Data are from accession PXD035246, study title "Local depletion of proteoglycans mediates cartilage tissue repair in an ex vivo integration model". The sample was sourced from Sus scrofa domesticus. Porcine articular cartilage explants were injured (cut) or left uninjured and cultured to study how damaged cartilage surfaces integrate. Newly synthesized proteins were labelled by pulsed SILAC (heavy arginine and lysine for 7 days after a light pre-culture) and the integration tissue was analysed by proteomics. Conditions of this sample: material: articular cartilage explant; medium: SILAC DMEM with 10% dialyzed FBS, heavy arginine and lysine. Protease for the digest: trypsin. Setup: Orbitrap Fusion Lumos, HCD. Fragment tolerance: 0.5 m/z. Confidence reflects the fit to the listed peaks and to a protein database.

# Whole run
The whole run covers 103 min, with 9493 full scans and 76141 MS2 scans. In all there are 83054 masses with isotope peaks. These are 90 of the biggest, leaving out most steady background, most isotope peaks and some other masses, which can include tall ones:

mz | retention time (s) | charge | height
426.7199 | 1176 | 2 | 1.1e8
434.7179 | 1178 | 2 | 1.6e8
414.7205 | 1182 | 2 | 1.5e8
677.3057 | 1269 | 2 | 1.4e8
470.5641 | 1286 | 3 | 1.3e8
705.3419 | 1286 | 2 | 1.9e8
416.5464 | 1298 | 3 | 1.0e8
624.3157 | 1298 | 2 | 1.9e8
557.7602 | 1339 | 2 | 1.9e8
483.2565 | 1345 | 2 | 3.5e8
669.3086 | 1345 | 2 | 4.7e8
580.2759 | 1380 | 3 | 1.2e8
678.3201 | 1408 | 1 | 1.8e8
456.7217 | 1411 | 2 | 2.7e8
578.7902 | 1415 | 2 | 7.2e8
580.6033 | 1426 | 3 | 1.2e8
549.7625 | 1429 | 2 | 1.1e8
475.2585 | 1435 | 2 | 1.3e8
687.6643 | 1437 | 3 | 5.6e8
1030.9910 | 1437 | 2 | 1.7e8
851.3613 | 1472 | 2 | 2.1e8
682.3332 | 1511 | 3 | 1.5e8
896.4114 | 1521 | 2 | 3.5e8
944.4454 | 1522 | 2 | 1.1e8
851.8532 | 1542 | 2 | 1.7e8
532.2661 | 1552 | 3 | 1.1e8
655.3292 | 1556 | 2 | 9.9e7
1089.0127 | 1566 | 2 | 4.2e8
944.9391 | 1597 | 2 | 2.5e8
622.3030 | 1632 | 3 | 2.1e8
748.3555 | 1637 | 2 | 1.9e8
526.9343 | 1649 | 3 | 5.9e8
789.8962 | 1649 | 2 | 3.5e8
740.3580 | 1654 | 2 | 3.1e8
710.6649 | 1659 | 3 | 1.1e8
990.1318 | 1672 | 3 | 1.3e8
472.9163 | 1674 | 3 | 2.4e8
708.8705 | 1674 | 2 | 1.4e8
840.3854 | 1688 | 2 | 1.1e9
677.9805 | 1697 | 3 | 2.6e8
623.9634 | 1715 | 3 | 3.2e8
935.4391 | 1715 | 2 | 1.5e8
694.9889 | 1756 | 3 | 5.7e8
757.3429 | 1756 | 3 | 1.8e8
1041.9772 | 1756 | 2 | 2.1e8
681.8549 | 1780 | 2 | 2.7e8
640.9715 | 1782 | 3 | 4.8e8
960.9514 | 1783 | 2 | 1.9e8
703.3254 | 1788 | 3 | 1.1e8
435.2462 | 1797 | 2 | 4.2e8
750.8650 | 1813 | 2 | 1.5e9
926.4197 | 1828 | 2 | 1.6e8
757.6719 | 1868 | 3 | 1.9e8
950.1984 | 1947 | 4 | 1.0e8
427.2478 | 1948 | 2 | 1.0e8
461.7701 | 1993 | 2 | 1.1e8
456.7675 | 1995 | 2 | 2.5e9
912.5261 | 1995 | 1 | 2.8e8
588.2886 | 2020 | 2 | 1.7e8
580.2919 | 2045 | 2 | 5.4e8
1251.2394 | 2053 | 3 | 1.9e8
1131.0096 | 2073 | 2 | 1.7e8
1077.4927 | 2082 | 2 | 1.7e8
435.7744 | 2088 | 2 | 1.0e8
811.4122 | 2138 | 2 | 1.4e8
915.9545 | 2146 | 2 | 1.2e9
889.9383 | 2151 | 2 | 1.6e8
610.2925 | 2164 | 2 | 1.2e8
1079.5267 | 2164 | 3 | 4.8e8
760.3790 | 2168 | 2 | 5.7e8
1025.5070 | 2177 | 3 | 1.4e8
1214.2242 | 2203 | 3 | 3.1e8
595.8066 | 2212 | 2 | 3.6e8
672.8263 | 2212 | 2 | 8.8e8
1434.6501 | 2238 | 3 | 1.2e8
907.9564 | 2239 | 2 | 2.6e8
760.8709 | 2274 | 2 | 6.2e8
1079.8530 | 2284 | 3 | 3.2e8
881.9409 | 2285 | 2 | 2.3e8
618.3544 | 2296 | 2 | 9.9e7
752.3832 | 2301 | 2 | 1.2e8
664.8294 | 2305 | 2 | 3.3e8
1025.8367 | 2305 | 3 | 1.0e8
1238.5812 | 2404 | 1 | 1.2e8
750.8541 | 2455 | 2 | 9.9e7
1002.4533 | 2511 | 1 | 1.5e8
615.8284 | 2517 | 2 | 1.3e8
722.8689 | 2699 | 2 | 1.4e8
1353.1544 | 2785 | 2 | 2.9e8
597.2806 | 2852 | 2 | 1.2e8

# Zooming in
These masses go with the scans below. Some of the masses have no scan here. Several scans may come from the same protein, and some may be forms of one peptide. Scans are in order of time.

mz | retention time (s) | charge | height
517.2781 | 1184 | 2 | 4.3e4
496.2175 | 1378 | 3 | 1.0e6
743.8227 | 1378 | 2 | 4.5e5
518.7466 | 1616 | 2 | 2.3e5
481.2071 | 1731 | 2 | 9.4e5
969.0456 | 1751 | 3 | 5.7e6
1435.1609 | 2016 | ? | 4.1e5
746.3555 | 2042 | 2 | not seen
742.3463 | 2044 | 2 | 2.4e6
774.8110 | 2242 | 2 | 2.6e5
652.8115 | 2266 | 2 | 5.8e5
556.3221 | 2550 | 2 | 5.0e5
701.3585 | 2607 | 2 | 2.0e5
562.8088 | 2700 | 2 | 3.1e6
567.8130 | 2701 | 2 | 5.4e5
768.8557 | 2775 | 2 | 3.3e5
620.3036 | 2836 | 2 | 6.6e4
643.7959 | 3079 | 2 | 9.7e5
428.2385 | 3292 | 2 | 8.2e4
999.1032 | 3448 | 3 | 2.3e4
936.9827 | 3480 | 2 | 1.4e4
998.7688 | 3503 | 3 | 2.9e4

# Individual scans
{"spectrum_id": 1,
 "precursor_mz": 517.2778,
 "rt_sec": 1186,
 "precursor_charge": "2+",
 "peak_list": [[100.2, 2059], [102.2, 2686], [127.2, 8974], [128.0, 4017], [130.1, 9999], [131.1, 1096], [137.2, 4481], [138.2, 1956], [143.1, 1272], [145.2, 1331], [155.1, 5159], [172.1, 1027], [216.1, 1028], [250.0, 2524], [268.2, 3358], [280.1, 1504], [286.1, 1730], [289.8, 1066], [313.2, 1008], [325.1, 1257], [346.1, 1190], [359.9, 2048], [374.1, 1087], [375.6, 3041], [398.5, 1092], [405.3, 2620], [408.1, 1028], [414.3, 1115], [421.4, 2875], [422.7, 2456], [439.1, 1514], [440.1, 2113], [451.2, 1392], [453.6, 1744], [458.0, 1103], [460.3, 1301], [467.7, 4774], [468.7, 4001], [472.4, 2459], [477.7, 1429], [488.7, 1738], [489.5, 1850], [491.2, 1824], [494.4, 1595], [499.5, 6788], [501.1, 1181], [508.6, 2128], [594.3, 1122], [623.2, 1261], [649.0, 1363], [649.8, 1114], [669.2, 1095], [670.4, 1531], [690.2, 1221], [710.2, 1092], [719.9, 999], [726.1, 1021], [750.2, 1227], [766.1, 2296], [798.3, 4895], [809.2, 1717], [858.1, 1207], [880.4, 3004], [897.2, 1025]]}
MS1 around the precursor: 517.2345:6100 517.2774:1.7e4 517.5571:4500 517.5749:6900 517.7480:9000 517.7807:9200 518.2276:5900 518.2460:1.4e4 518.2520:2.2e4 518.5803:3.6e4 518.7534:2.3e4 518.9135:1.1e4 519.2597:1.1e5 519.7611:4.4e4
Fragment matches:
y1 +K[Label:13C(6)15N(2)]	155.1
y2 +L	268.2
y6	669.2
y7 +E	798.3
y8 2+ +K[Label:13C(6)15N(2)]	467.7
b5	594.3
y4 or b8 2+	440.1
Sequence: VK[Label:13C(6)15N(2)]ENDGDLK[Label:13C(6)15N(2)] - 99%
Protein: C-type lectin domain family 3 member A (A0A8D1JW54)

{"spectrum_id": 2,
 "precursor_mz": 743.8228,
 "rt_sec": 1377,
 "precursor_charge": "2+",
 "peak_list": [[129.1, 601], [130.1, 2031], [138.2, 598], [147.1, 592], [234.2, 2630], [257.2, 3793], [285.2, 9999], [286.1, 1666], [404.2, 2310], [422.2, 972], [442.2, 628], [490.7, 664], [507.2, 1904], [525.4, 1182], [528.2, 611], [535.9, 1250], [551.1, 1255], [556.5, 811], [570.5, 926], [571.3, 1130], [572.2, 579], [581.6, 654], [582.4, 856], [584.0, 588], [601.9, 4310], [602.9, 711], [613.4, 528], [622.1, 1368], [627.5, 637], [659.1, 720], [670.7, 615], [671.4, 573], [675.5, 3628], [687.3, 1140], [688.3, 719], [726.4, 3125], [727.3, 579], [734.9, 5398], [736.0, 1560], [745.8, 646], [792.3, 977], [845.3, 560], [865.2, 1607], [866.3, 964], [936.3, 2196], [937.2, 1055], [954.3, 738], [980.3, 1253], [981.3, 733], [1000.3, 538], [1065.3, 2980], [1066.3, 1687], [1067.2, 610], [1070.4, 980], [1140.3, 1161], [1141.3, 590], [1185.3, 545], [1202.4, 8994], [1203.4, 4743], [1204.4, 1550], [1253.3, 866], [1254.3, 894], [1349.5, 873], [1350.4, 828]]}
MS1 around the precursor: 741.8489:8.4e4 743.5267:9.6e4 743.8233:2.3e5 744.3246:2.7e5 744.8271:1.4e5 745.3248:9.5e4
Fragment matches:
y1 +K	147.1
y2 +S	234.2
y4 +C[Carbamidomethyl]I	507.2
y8	936.3
y9 +E	1065.3
y10 +H	1202.4
y10 2+	601.9
y11 +F	1349.5
y11 2+	675.5
b2 +HF	285.2
b3 +H	422.2
b4 +E	551.1
b8	980.3
b8 2+	490.7
b9 +C[Carbamidomethyl]	1140.3
b10 +I	1253.3
b11 2+ +S	670.7
y1-H2O	129.1
y10-NH3	1185.3
b3-H2O	404.2
a2	257.2
y5 or b5	622.1
y7 or b7	865.2
precursor-H2O 2+	734.9
y8 isotope	937.2
b8 isotope	981.3
y9 isotope	1066.3
b9 isotope	1141.3
y10 isotope	1203.4
y11 isotope	1350.4
Sequence: HFHEANEDC[Carbamidomethyl]ISK - 99%
Protein: C-type lectin domain family 3 member A (A0A8D1JW54)

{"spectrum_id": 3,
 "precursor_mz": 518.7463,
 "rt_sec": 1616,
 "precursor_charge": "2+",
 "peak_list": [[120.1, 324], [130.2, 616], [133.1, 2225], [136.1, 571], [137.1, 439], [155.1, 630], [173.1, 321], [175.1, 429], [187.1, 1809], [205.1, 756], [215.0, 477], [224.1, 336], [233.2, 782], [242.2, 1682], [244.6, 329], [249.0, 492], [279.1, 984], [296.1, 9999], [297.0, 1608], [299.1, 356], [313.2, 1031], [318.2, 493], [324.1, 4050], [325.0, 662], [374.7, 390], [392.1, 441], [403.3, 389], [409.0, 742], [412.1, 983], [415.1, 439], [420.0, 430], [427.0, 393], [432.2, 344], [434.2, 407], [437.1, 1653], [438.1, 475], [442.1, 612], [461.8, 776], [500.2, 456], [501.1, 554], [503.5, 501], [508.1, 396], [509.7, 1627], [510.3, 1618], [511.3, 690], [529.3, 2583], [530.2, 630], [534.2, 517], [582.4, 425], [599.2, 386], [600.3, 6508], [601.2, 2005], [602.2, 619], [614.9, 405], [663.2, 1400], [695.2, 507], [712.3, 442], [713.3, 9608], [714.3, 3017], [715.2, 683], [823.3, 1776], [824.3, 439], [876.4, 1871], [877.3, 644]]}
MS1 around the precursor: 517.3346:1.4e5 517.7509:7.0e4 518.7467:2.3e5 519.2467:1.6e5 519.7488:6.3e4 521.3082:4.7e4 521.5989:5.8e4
Fragment matches:
y1 +K[Label:13C(6)15N(2)]	155.1
y2 +S	242.2
y3 +A	313.2
y5 +SE	529.3
y6 +A	600.3
y7 +L	713.3
y8 +Y	876.4
b2 +C[Carbamidomethyl]Y	324.1
b3 +L	437.1
b4 +A	508.1
y2-H2O	224.1
a1	133.1
a2	296.1
precursor-H2O 2+	509.7
immonium Y	136.1
b3 isotope	438.1
y5 isotope	530.2
y6 isotope	601.2
y7 isotope	714.3
y8 isotope	877.3
Sequence: C[Carbamidomethyl]YLASEASK[Label:13C(6)15N(2)] - 99%
Protein: C-type lectin domain family 3 member A (A0A8D1JW54)

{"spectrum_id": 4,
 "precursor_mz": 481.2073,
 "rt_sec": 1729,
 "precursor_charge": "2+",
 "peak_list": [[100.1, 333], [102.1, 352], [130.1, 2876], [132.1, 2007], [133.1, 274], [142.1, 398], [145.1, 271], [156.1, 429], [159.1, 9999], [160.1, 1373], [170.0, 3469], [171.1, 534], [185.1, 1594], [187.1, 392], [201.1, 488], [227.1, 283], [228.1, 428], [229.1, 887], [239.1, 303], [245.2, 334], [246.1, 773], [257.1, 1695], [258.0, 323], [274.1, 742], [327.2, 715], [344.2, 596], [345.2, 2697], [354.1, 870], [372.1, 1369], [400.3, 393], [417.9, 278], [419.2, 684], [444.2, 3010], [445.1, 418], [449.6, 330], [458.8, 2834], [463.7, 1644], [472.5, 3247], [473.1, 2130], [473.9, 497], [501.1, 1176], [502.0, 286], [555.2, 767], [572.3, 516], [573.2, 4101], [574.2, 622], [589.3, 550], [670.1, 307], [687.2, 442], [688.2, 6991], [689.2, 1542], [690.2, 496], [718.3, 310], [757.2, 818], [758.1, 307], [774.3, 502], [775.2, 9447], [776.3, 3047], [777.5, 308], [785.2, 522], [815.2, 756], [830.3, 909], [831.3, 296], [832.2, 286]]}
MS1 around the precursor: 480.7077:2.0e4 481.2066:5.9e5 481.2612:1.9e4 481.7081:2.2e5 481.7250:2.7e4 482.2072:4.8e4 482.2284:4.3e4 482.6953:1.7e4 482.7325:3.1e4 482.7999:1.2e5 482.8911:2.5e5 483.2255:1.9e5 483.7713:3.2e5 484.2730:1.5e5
Fragment matches:
y1 +R[Label:13C(6)15N(4)]	185.1
y2 +C[Carbamidomethyl]	345.2
y3 +V	444.2
y4 +E	573.2
y5 +D	688.2
y6 +S	775.2
b2 +WS	274.1
y2-H2O	327.2
y4-H2O	555.2
a2	246.1
precursor-H2O 2+	472.5
precursor-NH3 2+	473.1
y3 isotope	445.1
y4 isotope	574.2
y5 isotope	689.2
y6 isotope	776.3
Sequence: WSDEVC[Carbamidomethyl]R[Label:13C(6)15N(4)] - 99%
Protein: C-type lectin domain family 3 member A (A0A8D1JW54)

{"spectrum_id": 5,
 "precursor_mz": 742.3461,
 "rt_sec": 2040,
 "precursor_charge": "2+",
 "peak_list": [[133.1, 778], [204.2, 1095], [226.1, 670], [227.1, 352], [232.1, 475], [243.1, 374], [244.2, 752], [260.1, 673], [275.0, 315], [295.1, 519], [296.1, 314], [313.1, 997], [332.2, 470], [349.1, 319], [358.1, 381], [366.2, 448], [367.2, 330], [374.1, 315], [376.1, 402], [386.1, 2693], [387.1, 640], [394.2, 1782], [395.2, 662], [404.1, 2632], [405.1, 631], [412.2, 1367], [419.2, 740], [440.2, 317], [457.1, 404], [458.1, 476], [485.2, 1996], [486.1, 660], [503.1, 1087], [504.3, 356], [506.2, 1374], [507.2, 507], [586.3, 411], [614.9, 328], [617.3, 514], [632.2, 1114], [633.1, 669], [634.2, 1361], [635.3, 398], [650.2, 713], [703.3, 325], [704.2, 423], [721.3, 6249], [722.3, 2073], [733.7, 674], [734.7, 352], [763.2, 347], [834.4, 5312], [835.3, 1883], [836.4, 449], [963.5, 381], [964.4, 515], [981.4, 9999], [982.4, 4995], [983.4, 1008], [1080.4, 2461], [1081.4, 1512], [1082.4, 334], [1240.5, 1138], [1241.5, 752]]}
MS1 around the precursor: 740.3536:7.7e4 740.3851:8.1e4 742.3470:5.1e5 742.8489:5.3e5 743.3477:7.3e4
Fragment matches:
y2 +GK	204.2
y3 +Q	332.2
y4 +S	419.2
y5 +S	506.2
y6 +Q	634.2
y7 +S	721.3
y8 +L	834.4
y9 +F	981.4
y10 +V	1080.4
y11 +C[Carbamidomethyl]	1240.5
b3 +ENC[Carbamidomethyl]	404.1
b4 +V	503.1
b5 +F	650.2
b6 +L	763.2
y6-NH3	617.3
y7-H2O	703.3
y7-NH3	704.2
y9-H2O	963.5
y9-NH3	964.4
b2-H2O	226.1
b3-H2O	386.1
b4-H2O	485.2
b5-H2O	632.2
a3	376.1
b3 isotope	405.1
b4 isotope	504.3
y5 isotope	507.2
y6 isotope	635.3
y7 isotope	722.3
y8 isotope	835.3
y9 isotope	982.4
y10 isotope	1081.4
y11 isotope	1241.5
Sequence: ENC[Carbamidomethyl]VFLSQSSQGK - 99%
Protein: C-type lectin domain family 3 member A (A0A8D1JW54)

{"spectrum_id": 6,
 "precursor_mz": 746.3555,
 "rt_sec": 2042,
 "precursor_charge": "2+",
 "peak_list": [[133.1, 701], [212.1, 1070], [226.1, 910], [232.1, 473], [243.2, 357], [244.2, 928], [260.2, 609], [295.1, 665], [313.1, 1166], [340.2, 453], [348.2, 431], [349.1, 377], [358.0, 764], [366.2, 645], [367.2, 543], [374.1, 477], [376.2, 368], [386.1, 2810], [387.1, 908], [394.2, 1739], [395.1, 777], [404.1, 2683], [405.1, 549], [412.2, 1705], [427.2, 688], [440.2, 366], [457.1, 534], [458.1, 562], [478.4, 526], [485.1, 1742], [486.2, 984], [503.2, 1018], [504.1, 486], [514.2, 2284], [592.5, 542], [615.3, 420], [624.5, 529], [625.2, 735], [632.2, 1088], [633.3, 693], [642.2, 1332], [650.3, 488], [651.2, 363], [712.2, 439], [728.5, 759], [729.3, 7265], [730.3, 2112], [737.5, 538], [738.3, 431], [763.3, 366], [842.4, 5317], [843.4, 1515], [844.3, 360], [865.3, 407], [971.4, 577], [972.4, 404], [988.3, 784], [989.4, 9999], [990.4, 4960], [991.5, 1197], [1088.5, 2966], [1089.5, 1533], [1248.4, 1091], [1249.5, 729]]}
Against scan 5, the neutral mass is about 8.02 Da heavier. The peaks in common include scan 5's b3, b4, b5 and b6. Moved by the same mass: that scan's y2 to 212.1, y3 to 340.2, y4 to 427.2, y5 to 514.2, y6 to 642.2.
Fragment matches:
y2 +GK[Label:13C(6)15N(2)]	212.1
y3 +Q	340.2
y4 +S	427.2
y5 +S	514.2
y6 +Q	642.2
y7 +S	729.3
y8 +L	842.4
y9 +F	989.4
y10 +V	1088.5
y11 +C[Carbamidomethyl]	1248.4
b2 +EN	244.2
b3 +C[Carbamidomethyl]	404.1
b4 +V	503.2
b5 +F	650.3
b6 +L	763.3
y7-NH3	712.2
y9-H2O	971.4
b2-H2O	226.1
b3-H2O	386.1
b4-H2O	485.1
b5-H2O	632.2
a3	376.2
b3 isotope	405.1
y7 isotope	730.3
y8 isotope	843.4
y9 isotope	990.4
y10 isotope	1089.5
y11 isotope	1249.5
Sequence: ENC[Carbamidomethyl]VFLSQSSQGK[Label:13C(6)15N(2)] - 99%
Protein: C-type lectin domain family 3 member A (A0A8D1JW54)

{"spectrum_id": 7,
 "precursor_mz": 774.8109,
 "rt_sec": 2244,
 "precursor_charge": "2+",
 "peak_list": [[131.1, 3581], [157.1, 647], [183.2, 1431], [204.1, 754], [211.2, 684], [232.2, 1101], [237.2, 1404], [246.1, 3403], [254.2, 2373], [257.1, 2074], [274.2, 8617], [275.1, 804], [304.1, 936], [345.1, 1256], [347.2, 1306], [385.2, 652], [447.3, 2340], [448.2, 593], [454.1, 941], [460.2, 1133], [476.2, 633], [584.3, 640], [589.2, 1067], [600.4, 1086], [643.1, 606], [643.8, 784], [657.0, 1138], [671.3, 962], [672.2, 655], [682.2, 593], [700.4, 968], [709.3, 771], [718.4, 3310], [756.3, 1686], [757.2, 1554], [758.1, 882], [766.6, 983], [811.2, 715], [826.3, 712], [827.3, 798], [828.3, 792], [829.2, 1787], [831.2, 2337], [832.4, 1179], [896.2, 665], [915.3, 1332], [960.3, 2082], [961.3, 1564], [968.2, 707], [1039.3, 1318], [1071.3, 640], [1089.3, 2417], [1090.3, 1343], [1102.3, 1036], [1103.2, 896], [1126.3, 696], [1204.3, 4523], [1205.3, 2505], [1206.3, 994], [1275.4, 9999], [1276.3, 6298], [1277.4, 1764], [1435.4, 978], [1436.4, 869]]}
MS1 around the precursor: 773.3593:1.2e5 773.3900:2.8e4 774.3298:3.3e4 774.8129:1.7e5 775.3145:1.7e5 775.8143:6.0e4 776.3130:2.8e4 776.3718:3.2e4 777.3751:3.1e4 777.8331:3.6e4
Fragment matches:
y2 +SM	237.2
y4 +PI	447.3
y5 +H	584.3
y6 +S	671.3
y7 +C[Carbamidomethyl]	831.2
y8 +E	960.3
y9 +E	1089.3
y10 +D	1204.3
y11 +A	1275.4
y12 +C[Carbamidomethyl]	1435.4
b2 +LC[Carbamidomethyl]	274.2
b3 +A	345.1
b4 +D	460.2
b5 +E	589.2
b9	1102.3
b10 2+ +P	600.4
b11 2+ +I	657.0
y9-H2O	1071.3
y12-H2O 2+	709.3
a2	246.1
b12 2+ or b6-H2O	700.4
y12 2+ or b6	718.4
y4 isotope	448.2
y7 isotope	832.4
y8 isotope	961.3
y9 isotope	1090.3
b9 isotope	1103.2
y10 isotope	1205.3
y11 isotope	1276.3
y12 isotope	1436.4
Sequence: LC[Carbamidomethyl]ADEEC[Carbamidomethyl]SHPISM - 99%
Protein: MIA SH3 domain containing (MIA, A0A8D0Q6L4)

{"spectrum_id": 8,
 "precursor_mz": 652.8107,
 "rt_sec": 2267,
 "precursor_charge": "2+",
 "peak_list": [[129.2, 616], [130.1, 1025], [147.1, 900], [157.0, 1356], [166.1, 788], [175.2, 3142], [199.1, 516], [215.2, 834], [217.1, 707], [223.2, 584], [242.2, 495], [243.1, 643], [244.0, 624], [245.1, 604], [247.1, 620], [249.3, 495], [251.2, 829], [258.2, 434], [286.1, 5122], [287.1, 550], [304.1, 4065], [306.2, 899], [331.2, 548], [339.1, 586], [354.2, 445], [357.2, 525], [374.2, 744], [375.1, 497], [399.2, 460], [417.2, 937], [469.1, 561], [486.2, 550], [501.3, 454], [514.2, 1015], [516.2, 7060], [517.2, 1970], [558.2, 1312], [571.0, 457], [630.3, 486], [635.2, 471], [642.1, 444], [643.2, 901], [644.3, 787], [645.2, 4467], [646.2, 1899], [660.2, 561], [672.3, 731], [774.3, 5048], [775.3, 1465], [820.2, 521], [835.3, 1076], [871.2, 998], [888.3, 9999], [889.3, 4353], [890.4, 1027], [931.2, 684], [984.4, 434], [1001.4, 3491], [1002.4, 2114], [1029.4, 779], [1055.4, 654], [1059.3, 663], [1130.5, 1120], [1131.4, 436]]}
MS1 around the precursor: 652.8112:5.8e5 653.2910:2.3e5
Fragment matches:
y2 +MR	306.2
y4 +PL	516.2
y5 +E	645.2
y6 +E	774.3
y7 +N	888.3
y8 +L	1001.4
y8 2+	501.3
b3 +SSE	304.1
b4 +L	417.2
b6 +NE	660.2
y7-NH3	871.2
y8-NH3	984.4
b3-H2O	286.1
b4-H2O	399.2
b5-NH3	514.2
b6-H2O	642.1
b6-NH3	643.2
a2	147.1
b2-H2O or y1-H2O	157.0
y1 or b2	175.2
y9 or b10	1130.5
y4 isotope	517.2
y5 isotope	646.2
y6 isotope	775.3
y7 isotope	889.3
y8 isotope	1002.4
Sequence: SSELNEEPLMR - 99%
Protein: Collagen alpha-3(VI) chain (COL6A3, A0A8D0XST9)

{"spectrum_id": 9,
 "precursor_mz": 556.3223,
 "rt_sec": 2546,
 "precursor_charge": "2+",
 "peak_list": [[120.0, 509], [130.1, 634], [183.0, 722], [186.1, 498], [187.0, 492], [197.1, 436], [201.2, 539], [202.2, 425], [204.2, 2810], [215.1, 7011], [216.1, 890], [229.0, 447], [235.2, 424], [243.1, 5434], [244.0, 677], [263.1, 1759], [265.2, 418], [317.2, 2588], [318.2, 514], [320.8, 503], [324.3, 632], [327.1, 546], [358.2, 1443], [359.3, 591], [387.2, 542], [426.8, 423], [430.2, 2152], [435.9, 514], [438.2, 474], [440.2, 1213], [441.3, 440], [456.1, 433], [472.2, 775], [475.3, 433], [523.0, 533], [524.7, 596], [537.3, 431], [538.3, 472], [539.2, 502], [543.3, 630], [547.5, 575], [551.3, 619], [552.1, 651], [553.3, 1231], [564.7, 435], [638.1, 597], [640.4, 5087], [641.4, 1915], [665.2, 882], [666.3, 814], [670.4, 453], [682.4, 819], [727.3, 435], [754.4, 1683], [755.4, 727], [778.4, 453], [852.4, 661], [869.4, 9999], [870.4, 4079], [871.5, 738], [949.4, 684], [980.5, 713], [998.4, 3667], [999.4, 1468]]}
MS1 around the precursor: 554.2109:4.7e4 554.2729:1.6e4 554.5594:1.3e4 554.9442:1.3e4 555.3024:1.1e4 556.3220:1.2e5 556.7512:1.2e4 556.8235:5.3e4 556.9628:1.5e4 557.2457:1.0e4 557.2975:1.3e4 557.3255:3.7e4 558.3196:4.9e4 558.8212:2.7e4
Fragment matches:
y2 +GK	204.2
y3 +L	317.2
y4 +I	430.2
y5 +I	543.3
y6 +P	640.4
y6 2+	320.8
y7 +N	754.4
y8 +D	869.4
y9 +E	998.4
b2 +LE	243.1
b3 +D	358.2
b4 +N	472.2
b6 +PI	682.4
y1-NH3	130.1
y2-H2O	186.1
y8-NH3	852.4
y9-H2O	980.5
b5-H2O	551.3
b5-NH3	552.1
b7-NH3	778.4
a2	215.1
y6 isotope	641.4
y7 isotope	755.4
y8 isotope	870.4
y9 isotope	999.4
Sequence: LEDNPIILGK - 99%
Protein: Mimecan (OGN, A0A8D0X3E2)

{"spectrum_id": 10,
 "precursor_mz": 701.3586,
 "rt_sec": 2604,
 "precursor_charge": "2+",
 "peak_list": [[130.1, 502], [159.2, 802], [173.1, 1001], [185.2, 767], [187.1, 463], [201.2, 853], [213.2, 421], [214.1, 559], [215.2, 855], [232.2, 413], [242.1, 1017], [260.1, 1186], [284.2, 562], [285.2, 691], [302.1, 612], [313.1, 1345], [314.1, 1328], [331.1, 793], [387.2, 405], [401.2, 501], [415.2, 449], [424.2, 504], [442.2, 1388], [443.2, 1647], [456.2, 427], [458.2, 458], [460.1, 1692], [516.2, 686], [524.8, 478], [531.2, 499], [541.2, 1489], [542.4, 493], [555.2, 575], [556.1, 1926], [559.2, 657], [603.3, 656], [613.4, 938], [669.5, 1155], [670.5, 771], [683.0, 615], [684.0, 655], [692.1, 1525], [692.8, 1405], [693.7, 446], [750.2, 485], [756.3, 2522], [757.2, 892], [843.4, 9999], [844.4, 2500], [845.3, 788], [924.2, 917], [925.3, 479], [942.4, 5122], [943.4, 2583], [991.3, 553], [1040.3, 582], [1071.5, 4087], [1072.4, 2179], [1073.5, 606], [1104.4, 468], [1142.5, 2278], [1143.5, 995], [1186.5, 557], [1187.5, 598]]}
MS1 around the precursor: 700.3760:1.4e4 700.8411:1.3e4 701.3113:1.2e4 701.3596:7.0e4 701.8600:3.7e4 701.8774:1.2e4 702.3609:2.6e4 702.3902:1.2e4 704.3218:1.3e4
Fragment matches:
y1 +R[Label:13C(6)15N(4)]	185.2
y3 +EE	443.2
y4 +L	556.1
y5 +I	669.5
y6 +S	756.3
y7 +S	843.4
y8 +V	942.4
y9 +E	1071.5
y10 +A	1142.5
b2 +TG	159.2
b3 +T	260.1
b4 +A	331.1
b5 +E	460.1
b6 +V	559.2
y11-H2O 2+	613.4
b3-H2O	242.1
b4-H2O	313.1
b5-H2O	442.2
b6-H2O	541.2
a3	232.2
a6	531.2
precursor-H2O 2+	692.1
b6-H2O isotope	542.4
y6 isotope	757.2
y7 isotope	844.4
y8 isotope	943.4
y9 isotope	1072.4
y10 isotope	1143.5
Sequence: TGTAEVSSILEER[Label:13C(6)15N(4)] - 99%
Protein: ATP synthase F(1) complex subunit alpha, mitochondrial (ATP5F1A, P80021)

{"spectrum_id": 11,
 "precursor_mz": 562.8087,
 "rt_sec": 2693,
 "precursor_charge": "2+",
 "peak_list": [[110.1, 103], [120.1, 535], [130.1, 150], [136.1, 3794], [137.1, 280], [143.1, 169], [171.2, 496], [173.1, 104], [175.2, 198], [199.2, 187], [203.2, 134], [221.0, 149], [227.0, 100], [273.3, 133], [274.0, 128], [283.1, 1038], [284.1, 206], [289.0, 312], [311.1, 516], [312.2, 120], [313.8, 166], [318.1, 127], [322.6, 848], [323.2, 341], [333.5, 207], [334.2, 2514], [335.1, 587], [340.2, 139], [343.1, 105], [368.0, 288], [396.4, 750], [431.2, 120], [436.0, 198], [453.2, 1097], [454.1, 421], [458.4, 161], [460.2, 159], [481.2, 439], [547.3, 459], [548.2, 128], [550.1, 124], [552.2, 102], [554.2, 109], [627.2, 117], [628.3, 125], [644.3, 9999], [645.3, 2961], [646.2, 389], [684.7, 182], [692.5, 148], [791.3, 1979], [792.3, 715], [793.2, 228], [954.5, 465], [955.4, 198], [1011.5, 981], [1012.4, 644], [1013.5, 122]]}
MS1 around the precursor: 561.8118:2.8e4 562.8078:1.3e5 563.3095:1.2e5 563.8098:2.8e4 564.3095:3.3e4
Fragment matches:
y5	547.3
y6 +P	644.3
y6 2+	322.6
y7 +F	791.3
y7 2+	396.4
y8 +Y	954.5
y9 +G	1011.5
b2 +LG	171.2
b3 +Y	334.2
b4 +F	481.2
a4	453.2
immonium F	120.1
immonium Y	136.1
y5 isotope	548.2
y6 isotope	645.3
y7 isotope	792.3
y8 isotope	955.4
y9 isotope	1012.4
Sequence: LGYFPSSVVR - 99%
Protein: MIA SH3 domain containing (MIA, A0A8D0Q6L4)

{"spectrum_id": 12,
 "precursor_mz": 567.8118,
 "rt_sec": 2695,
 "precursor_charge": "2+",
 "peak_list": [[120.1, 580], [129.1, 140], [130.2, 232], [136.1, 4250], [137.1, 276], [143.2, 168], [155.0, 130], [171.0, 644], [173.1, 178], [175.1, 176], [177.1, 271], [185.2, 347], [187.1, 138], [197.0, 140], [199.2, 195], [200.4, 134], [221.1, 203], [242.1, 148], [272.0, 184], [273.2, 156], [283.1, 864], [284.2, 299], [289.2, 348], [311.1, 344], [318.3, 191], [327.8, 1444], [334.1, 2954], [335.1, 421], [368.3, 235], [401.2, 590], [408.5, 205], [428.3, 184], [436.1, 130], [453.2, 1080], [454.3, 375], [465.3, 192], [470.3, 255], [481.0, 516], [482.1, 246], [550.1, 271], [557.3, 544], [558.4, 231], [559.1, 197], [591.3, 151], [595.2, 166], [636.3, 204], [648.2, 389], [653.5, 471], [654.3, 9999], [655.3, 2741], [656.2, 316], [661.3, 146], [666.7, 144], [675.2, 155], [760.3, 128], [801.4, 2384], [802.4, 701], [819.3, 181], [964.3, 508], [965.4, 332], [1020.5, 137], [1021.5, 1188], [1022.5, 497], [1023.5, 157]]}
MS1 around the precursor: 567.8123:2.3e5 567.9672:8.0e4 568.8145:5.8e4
Compared with scan 11, the neutral mass is about 10.01 Da heavier. Shared peaks include scan 11's b2, b3 and b4. Moved by the same mass, divided by the ion's charge: scan 11's y5 to 557.3, y6 to 654.3, y6 2+ to 327.8, y7 to 801.4, y7 2+ to 401.2.
Fragment matches:
y1 +R[Label:13C(6)15N(4)]	185.2
y2 +V	284.2
y4 +SV	470.3
y5 +S	557.3
y6 +P	654.3
y6 2+	327.8
y7 +F	801.4
y7 2+	401.2
y8 +Y	964.3
y9 +G	1021.5
b2 +LG	171.0
b3 +Y	334.1
b4 +F	481.0
y6-H2O	636.3
b6-NH3	648.2
y4-NH3 or a4	453.2
immonium F	120.1
immonium Y	136.1
y5 isotope	558.4
y6 isotope	655.3
y7 isotope	802.4
y8 isotope	965.4
y9 isotope	1022.5
Sequence: LGYFPSSVVR[Label:13C(6)15N(4)] - 99%
Protein: MIA SH3 domain containing (MIA, A0A8D0Q6L4)

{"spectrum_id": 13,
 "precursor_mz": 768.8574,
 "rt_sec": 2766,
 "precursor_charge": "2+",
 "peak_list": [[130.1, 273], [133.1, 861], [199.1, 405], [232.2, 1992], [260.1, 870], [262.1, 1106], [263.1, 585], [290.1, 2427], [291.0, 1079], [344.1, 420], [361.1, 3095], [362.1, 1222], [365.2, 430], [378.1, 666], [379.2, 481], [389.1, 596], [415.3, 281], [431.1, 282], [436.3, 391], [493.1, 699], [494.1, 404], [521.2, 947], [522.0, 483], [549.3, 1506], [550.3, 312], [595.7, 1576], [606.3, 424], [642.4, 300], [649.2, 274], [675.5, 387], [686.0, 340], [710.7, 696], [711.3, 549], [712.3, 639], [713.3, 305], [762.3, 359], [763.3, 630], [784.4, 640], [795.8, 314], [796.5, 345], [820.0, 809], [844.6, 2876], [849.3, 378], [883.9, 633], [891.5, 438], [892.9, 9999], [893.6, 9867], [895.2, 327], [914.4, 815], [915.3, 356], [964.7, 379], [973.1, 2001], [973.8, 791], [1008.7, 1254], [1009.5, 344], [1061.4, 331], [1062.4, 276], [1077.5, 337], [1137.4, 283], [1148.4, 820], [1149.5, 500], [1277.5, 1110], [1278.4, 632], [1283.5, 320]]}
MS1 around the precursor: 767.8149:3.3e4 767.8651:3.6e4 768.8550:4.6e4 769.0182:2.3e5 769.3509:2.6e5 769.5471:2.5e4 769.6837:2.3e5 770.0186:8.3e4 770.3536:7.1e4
Fragment matches:
y5	549.3
y6 +Y	712.3
y8 +SD	914.4
y9 +F	1061.4
y10 +S	1148.4
b2 +C[Carbamidomethyl]V	260.1
b3 +E	389.1
a1	133.1
a2	232.2
a3	361.1
y11 or b11-H2O	1277.5
y5 isotope	550.3
y6 isotope	713.3
y8 isotope	915.3
y9 isotope	1062.4
y10 isotope	1149.5
Sequence: C[Carbamidomethyl]VESFSDYPPLGR[Label:13C(6)15N(4)] - 99%
Protein: Elongation factor 1-alpha (EEF1A, Q0PY11)

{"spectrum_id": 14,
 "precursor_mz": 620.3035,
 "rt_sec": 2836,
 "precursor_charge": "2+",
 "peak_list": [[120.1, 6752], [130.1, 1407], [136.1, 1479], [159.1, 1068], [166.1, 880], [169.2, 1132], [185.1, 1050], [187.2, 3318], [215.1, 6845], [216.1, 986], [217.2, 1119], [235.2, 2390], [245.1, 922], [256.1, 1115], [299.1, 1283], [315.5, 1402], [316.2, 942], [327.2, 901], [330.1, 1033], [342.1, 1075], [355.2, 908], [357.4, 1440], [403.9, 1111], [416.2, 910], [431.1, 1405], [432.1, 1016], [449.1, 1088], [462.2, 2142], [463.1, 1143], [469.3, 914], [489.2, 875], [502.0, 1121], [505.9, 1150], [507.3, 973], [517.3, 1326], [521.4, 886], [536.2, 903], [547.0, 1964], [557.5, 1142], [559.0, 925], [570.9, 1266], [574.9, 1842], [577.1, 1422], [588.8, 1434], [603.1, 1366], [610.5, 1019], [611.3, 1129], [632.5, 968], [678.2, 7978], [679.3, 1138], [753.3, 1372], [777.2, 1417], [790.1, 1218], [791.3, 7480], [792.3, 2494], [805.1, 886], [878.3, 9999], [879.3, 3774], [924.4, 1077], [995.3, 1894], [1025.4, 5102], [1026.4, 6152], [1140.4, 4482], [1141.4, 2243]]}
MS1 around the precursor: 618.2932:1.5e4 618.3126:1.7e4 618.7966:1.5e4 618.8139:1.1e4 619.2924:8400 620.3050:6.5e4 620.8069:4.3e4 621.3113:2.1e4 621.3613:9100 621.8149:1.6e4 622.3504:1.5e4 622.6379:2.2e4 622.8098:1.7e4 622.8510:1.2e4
Fragment matches:
y3 +GSK[Label:13C(6)15N(2)]	299.1
y4 +Y	462.2
y5 +D	577.1
y6 +T	678.2
y7 +L	791.3
y8 +S	878.3
y9 +F	1025.4
y10 +D	1140.4
y10 2+	570.9
b2 +VD	215.1
b4 +FS	449.1
b4-H2O	431.1
a2	187.2
precursor-H2O 2+	611.3
immonium F	120.1
y6 isotope	679.3
y7 isotope	792.3
y8 isotope	879.3
y10 isotope	1141.4
Sequence: VDFSLTDYGSK[Label:13C(6)15N(2)] - 99%
Protein: Collagen alpha-3(VI) chain (COL6A3, A0A8D0XST9)

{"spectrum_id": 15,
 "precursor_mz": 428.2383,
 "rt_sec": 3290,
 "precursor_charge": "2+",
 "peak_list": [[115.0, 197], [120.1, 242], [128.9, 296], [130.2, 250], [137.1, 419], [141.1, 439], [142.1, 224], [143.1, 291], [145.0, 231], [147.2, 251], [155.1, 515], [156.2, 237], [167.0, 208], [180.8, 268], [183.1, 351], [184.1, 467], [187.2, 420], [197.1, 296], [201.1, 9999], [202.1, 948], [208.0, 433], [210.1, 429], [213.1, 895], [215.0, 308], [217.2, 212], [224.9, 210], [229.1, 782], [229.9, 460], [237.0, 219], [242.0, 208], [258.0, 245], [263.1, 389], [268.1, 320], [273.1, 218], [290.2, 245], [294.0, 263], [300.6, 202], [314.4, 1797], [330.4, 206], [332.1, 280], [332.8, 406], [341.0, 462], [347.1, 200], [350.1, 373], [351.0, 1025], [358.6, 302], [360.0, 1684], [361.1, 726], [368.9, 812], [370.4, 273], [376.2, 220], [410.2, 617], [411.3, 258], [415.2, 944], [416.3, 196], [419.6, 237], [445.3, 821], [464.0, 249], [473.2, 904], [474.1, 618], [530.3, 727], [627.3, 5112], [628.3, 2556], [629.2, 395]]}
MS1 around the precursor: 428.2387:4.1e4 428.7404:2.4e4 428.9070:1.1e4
Fragment matches:
y1 +K[Label:13C(6)15N(2)]	155.1
y2 +L	268.1
y3 +F	415.2
y4 +D	530.3
y5 +P	627.3
y5 2+	314.4
b2 +DL	229.1
y1-H2O	137.1
a2	201.1
immonium F	120.1
y3 isotope	416.3
y5 isotope	628.3
Sequence: DLPDFLK[Label:13C(6)15N(2)] - 99%
Protein: Collagen alpha-3(VI) chain (COL6A3, A0A8D0XST9)

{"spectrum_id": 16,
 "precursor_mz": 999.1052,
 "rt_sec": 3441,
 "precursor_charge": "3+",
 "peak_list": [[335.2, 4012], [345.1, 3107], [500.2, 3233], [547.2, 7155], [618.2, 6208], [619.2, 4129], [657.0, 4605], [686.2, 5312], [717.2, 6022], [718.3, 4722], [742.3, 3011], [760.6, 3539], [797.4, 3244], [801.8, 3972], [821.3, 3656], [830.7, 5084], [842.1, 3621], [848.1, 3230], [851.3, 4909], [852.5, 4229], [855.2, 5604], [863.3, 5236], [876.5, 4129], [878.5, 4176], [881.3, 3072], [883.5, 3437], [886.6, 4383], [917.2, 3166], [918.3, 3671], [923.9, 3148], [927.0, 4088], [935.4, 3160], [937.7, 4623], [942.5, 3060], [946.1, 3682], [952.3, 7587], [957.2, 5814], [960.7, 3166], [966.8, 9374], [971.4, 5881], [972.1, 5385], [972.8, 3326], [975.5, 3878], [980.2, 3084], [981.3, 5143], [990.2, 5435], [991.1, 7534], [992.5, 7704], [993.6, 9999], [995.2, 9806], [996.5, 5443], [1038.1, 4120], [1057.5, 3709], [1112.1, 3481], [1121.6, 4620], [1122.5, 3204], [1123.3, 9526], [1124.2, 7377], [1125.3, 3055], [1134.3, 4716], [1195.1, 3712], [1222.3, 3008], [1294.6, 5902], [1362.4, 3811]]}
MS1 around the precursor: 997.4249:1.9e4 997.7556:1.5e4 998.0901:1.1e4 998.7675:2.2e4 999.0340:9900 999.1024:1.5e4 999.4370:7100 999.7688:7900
Fragment matches:
y2 +C[Carbamidomethyl]R	335.2
y4 +PD	547.2
y5 +A	618.2
y6 +V	717.2
y8 +DY	995.2
y9 +Q	1123.3
y10 +V	1222.3
b3 +LC[Carbamidomethyl]A	345.1
b16 2+	886.6
b19 2+ +VQD	1057.5
precursor-H2O 3+	992.5
y9 isotope	1124.2
Sequence: LC[Carbamidomethyl]ADEEC[Carbamidomethyl]SHPISMAVAVQDYVAPDC[Carbamidomethyl]R as its M+2 isotope - 99%
Protein: MIA SH3 domain containing (MIA, A0A8D0Q6L4)

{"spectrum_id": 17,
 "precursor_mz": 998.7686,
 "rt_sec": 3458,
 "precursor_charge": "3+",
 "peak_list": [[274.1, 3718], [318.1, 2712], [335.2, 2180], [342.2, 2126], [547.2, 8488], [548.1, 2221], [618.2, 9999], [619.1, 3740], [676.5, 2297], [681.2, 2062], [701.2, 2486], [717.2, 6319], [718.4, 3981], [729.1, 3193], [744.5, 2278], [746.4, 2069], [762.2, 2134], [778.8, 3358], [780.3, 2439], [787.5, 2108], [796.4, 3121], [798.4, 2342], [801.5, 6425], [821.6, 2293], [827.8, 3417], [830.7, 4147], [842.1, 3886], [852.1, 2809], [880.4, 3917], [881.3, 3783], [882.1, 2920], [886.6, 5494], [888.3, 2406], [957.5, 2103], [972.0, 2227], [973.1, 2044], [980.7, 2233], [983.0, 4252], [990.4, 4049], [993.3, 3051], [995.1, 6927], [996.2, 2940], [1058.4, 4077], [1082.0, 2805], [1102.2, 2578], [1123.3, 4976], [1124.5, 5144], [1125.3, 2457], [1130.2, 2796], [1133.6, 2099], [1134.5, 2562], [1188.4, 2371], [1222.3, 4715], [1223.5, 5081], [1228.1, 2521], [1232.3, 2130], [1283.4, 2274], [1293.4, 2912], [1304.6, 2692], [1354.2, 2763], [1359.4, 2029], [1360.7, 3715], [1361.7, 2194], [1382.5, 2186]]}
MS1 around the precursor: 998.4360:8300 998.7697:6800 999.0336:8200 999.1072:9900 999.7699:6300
Fragment matches:
y2 +C[Carbamidomethyl]R	335.2
y4 +PD	547.2
y5 +A	618.2
y6 +V	717.2
y7 +Y	880.4
y8 +D	995.1
y9 +Q	1123.3
y10 +V	1222.3
y11 +A	1293.4
y19 2+	1058.4
y24 2+	1360.7
b2 +LC[Carbamidomethyl]	274.1
b9	1102.2
b14 2+	801.5
b16 2+ +VA	886.6
b21 2+	1188.4
y2-NH3	318.1
y4 isotope	548.1
y5 isotope	619.1
y8 isotope	996.2
Sequence: LC[Carbamidomethyl]ADEEC[Carbamidomethyl]SHPISMAVAVQDYVAPDC[Carbamidomethyl]R as its M+1 isotope - 99%
Protein: MIA SH3 domain containing (MIA, A0A8D0Q6L4)

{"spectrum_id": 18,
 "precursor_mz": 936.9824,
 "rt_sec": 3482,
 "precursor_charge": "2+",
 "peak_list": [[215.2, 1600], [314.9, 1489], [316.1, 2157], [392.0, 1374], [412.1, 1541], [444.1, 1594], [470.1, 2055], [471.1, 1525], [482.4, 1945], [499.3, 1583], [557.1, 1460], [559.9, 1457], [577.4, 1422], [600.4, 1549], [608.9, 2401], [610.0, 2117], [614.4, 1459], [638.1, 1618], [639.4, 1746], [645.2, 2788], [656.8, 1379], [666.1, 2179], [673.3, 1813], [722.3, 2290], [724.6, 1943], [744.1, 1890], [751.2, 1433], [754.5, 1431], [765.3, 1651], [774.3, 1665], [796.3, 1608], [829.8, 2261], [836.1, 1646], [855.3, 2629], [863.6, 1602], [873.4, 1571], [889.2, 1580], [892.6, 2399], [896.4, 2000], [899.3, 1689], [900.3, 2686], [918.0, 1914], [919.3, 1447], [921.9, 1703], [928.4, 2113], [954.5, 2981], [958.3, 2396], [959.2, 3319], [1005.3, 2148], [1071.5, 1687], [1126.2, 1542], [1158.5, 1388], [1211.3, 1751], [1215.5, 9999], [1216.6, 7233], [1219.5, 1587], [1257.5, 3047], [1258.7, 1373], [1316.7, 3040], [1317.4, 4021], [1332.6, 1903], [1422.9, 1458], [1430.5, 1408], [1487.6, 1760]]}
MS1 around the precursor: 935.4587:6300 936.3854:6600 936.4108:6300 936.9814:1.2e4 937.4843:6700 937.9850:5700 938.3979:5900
Fragment matches:
y8	1005.3
y9 2+ +L	559.9
y10 +P	1215.5
y11 +T	1316.7
y13 2+ +GI	744.1
b3 +LSD	316.1
b5 +AG	444.1
y3-NH3	412.1
y4 or b6	557.1
y10 isotope	1216.6
Sequence: LSDAGITPLFLTSQEDR[Label:13C(6)15N(4)] - 99%
Protein: Collagen alpha-3(VI) chain (COL6A3, A0A8D0XST9)

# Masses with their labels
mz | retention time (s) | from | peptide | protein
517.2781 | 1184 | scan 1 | VK[Label:13C(6)15N(2)]ENDGDLK[Label:13C(6)15N(2)] | C-type lectin domain family 3 member A (A0A8D1JW54)
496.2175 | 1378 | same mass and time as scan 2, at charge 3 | HFHEANEDC[Carbamidomethyl]ISK | C-type lectin domain family 3 member A (A0A8D1JW54)
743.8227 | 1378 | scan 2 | HFHEANEDC[Carbamidomethyl]ISK | C-type lectin domain family 3 member A (A0A8D1JW54)
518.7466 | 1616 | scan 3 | C[Carbamidomethyl]YLASEASK[Label:13C(6)15N(2)] | C-type lectin domain family 3 member A (A0A8D1JW54)
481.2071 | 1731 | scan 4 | WSDEVC[Carbamidomethyl]R[Label:13C(6)15N(4)] | C-type lectin domain family 3 member A (A0A8D1JW54)
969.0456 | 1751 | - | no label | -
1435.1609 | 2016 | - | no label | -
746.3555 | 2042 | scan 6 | ENC[Carbamidomethyl]VFLSQSSQGK[Label:13C(6)15N(2)] | C-type lectin domain family 3 member A (A0A8D1JW54)
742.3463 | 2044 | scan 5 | ENC[Carbamidomethyl]VFLSQSSQGK | C-type lectin domain family 3 member A (A0A8D1JW54)
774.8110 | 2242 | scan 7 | LC[Carbamidomethyl]ADEEC[Carbamidomethyl]SHPISM | MIA
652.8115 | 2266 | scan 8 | SSELNEEPLMR | COL6A3
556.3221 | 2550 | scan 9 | LEDNPIILGK | OGN
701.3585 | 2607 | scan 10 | TGTAEVSSILEER[Label:13C(6)15N(4)] | ATP5F1A
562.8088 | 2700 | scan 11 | LGYFPSSVVR | MIA
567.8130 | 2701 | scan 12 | LGYFPSSVVR[Label:13C(6)15N(4)] | MIA
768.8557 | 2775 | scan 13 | C[Carbamidomethyl]VESFSDYPPLGR[Label:13C(6)15N(4)] | EEF1A
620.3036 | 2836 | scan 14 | VDFSLTDYGSK[Label:13C(6)15N(2)] | COL6A3
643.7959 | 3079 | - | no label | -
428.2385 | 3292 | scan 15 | DLPDFLK[Label:13C(6)15N(2)] | COL6A3
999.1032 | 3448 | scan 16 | LC[Carbamidomethyl]ADEEC[Carbamidomethyl]SHPISMAVAVQDYVAPDC[Carbamidomethyl]R as its M+2 isotope | MIA
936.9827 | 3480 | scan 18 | LSDAGITPLFLTSQEDR[Label:13C(6)15N(4)] | COL6A3
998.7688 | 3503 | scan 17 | LC[Carbamidomethyl]ADEEC[Carbamidomethyl]SHPISMAVAVQDYVAPDC[Carbamidomethyl]R as its M+1 isotope | MIA

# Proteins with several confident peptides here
- Scans 1, 2, 3, 4, 5 and 6: 5 peptides of C-type lectin domain family 3 member A (A0A8D1JW54). These scans cover residues 46-54, 87-107 and 174-193 of its 206 residues.
- Scans 7, 11, 12, 16 and 17: 3 peptides of MIA SH3 domain containing (MIA, A0A8D0Q6L4). These scans cover residues 34-59 and 99-108 of its 130 residues.
- Scans 8, 14, 15 and 18: 4 peptides of Collagen alpha-3(VI) chain (COL6A3, A0A8D0XST9). These scans cover residues 2532-2548, 2572-2578, 2684-2694 and 2800-2810 of its 3191 residues.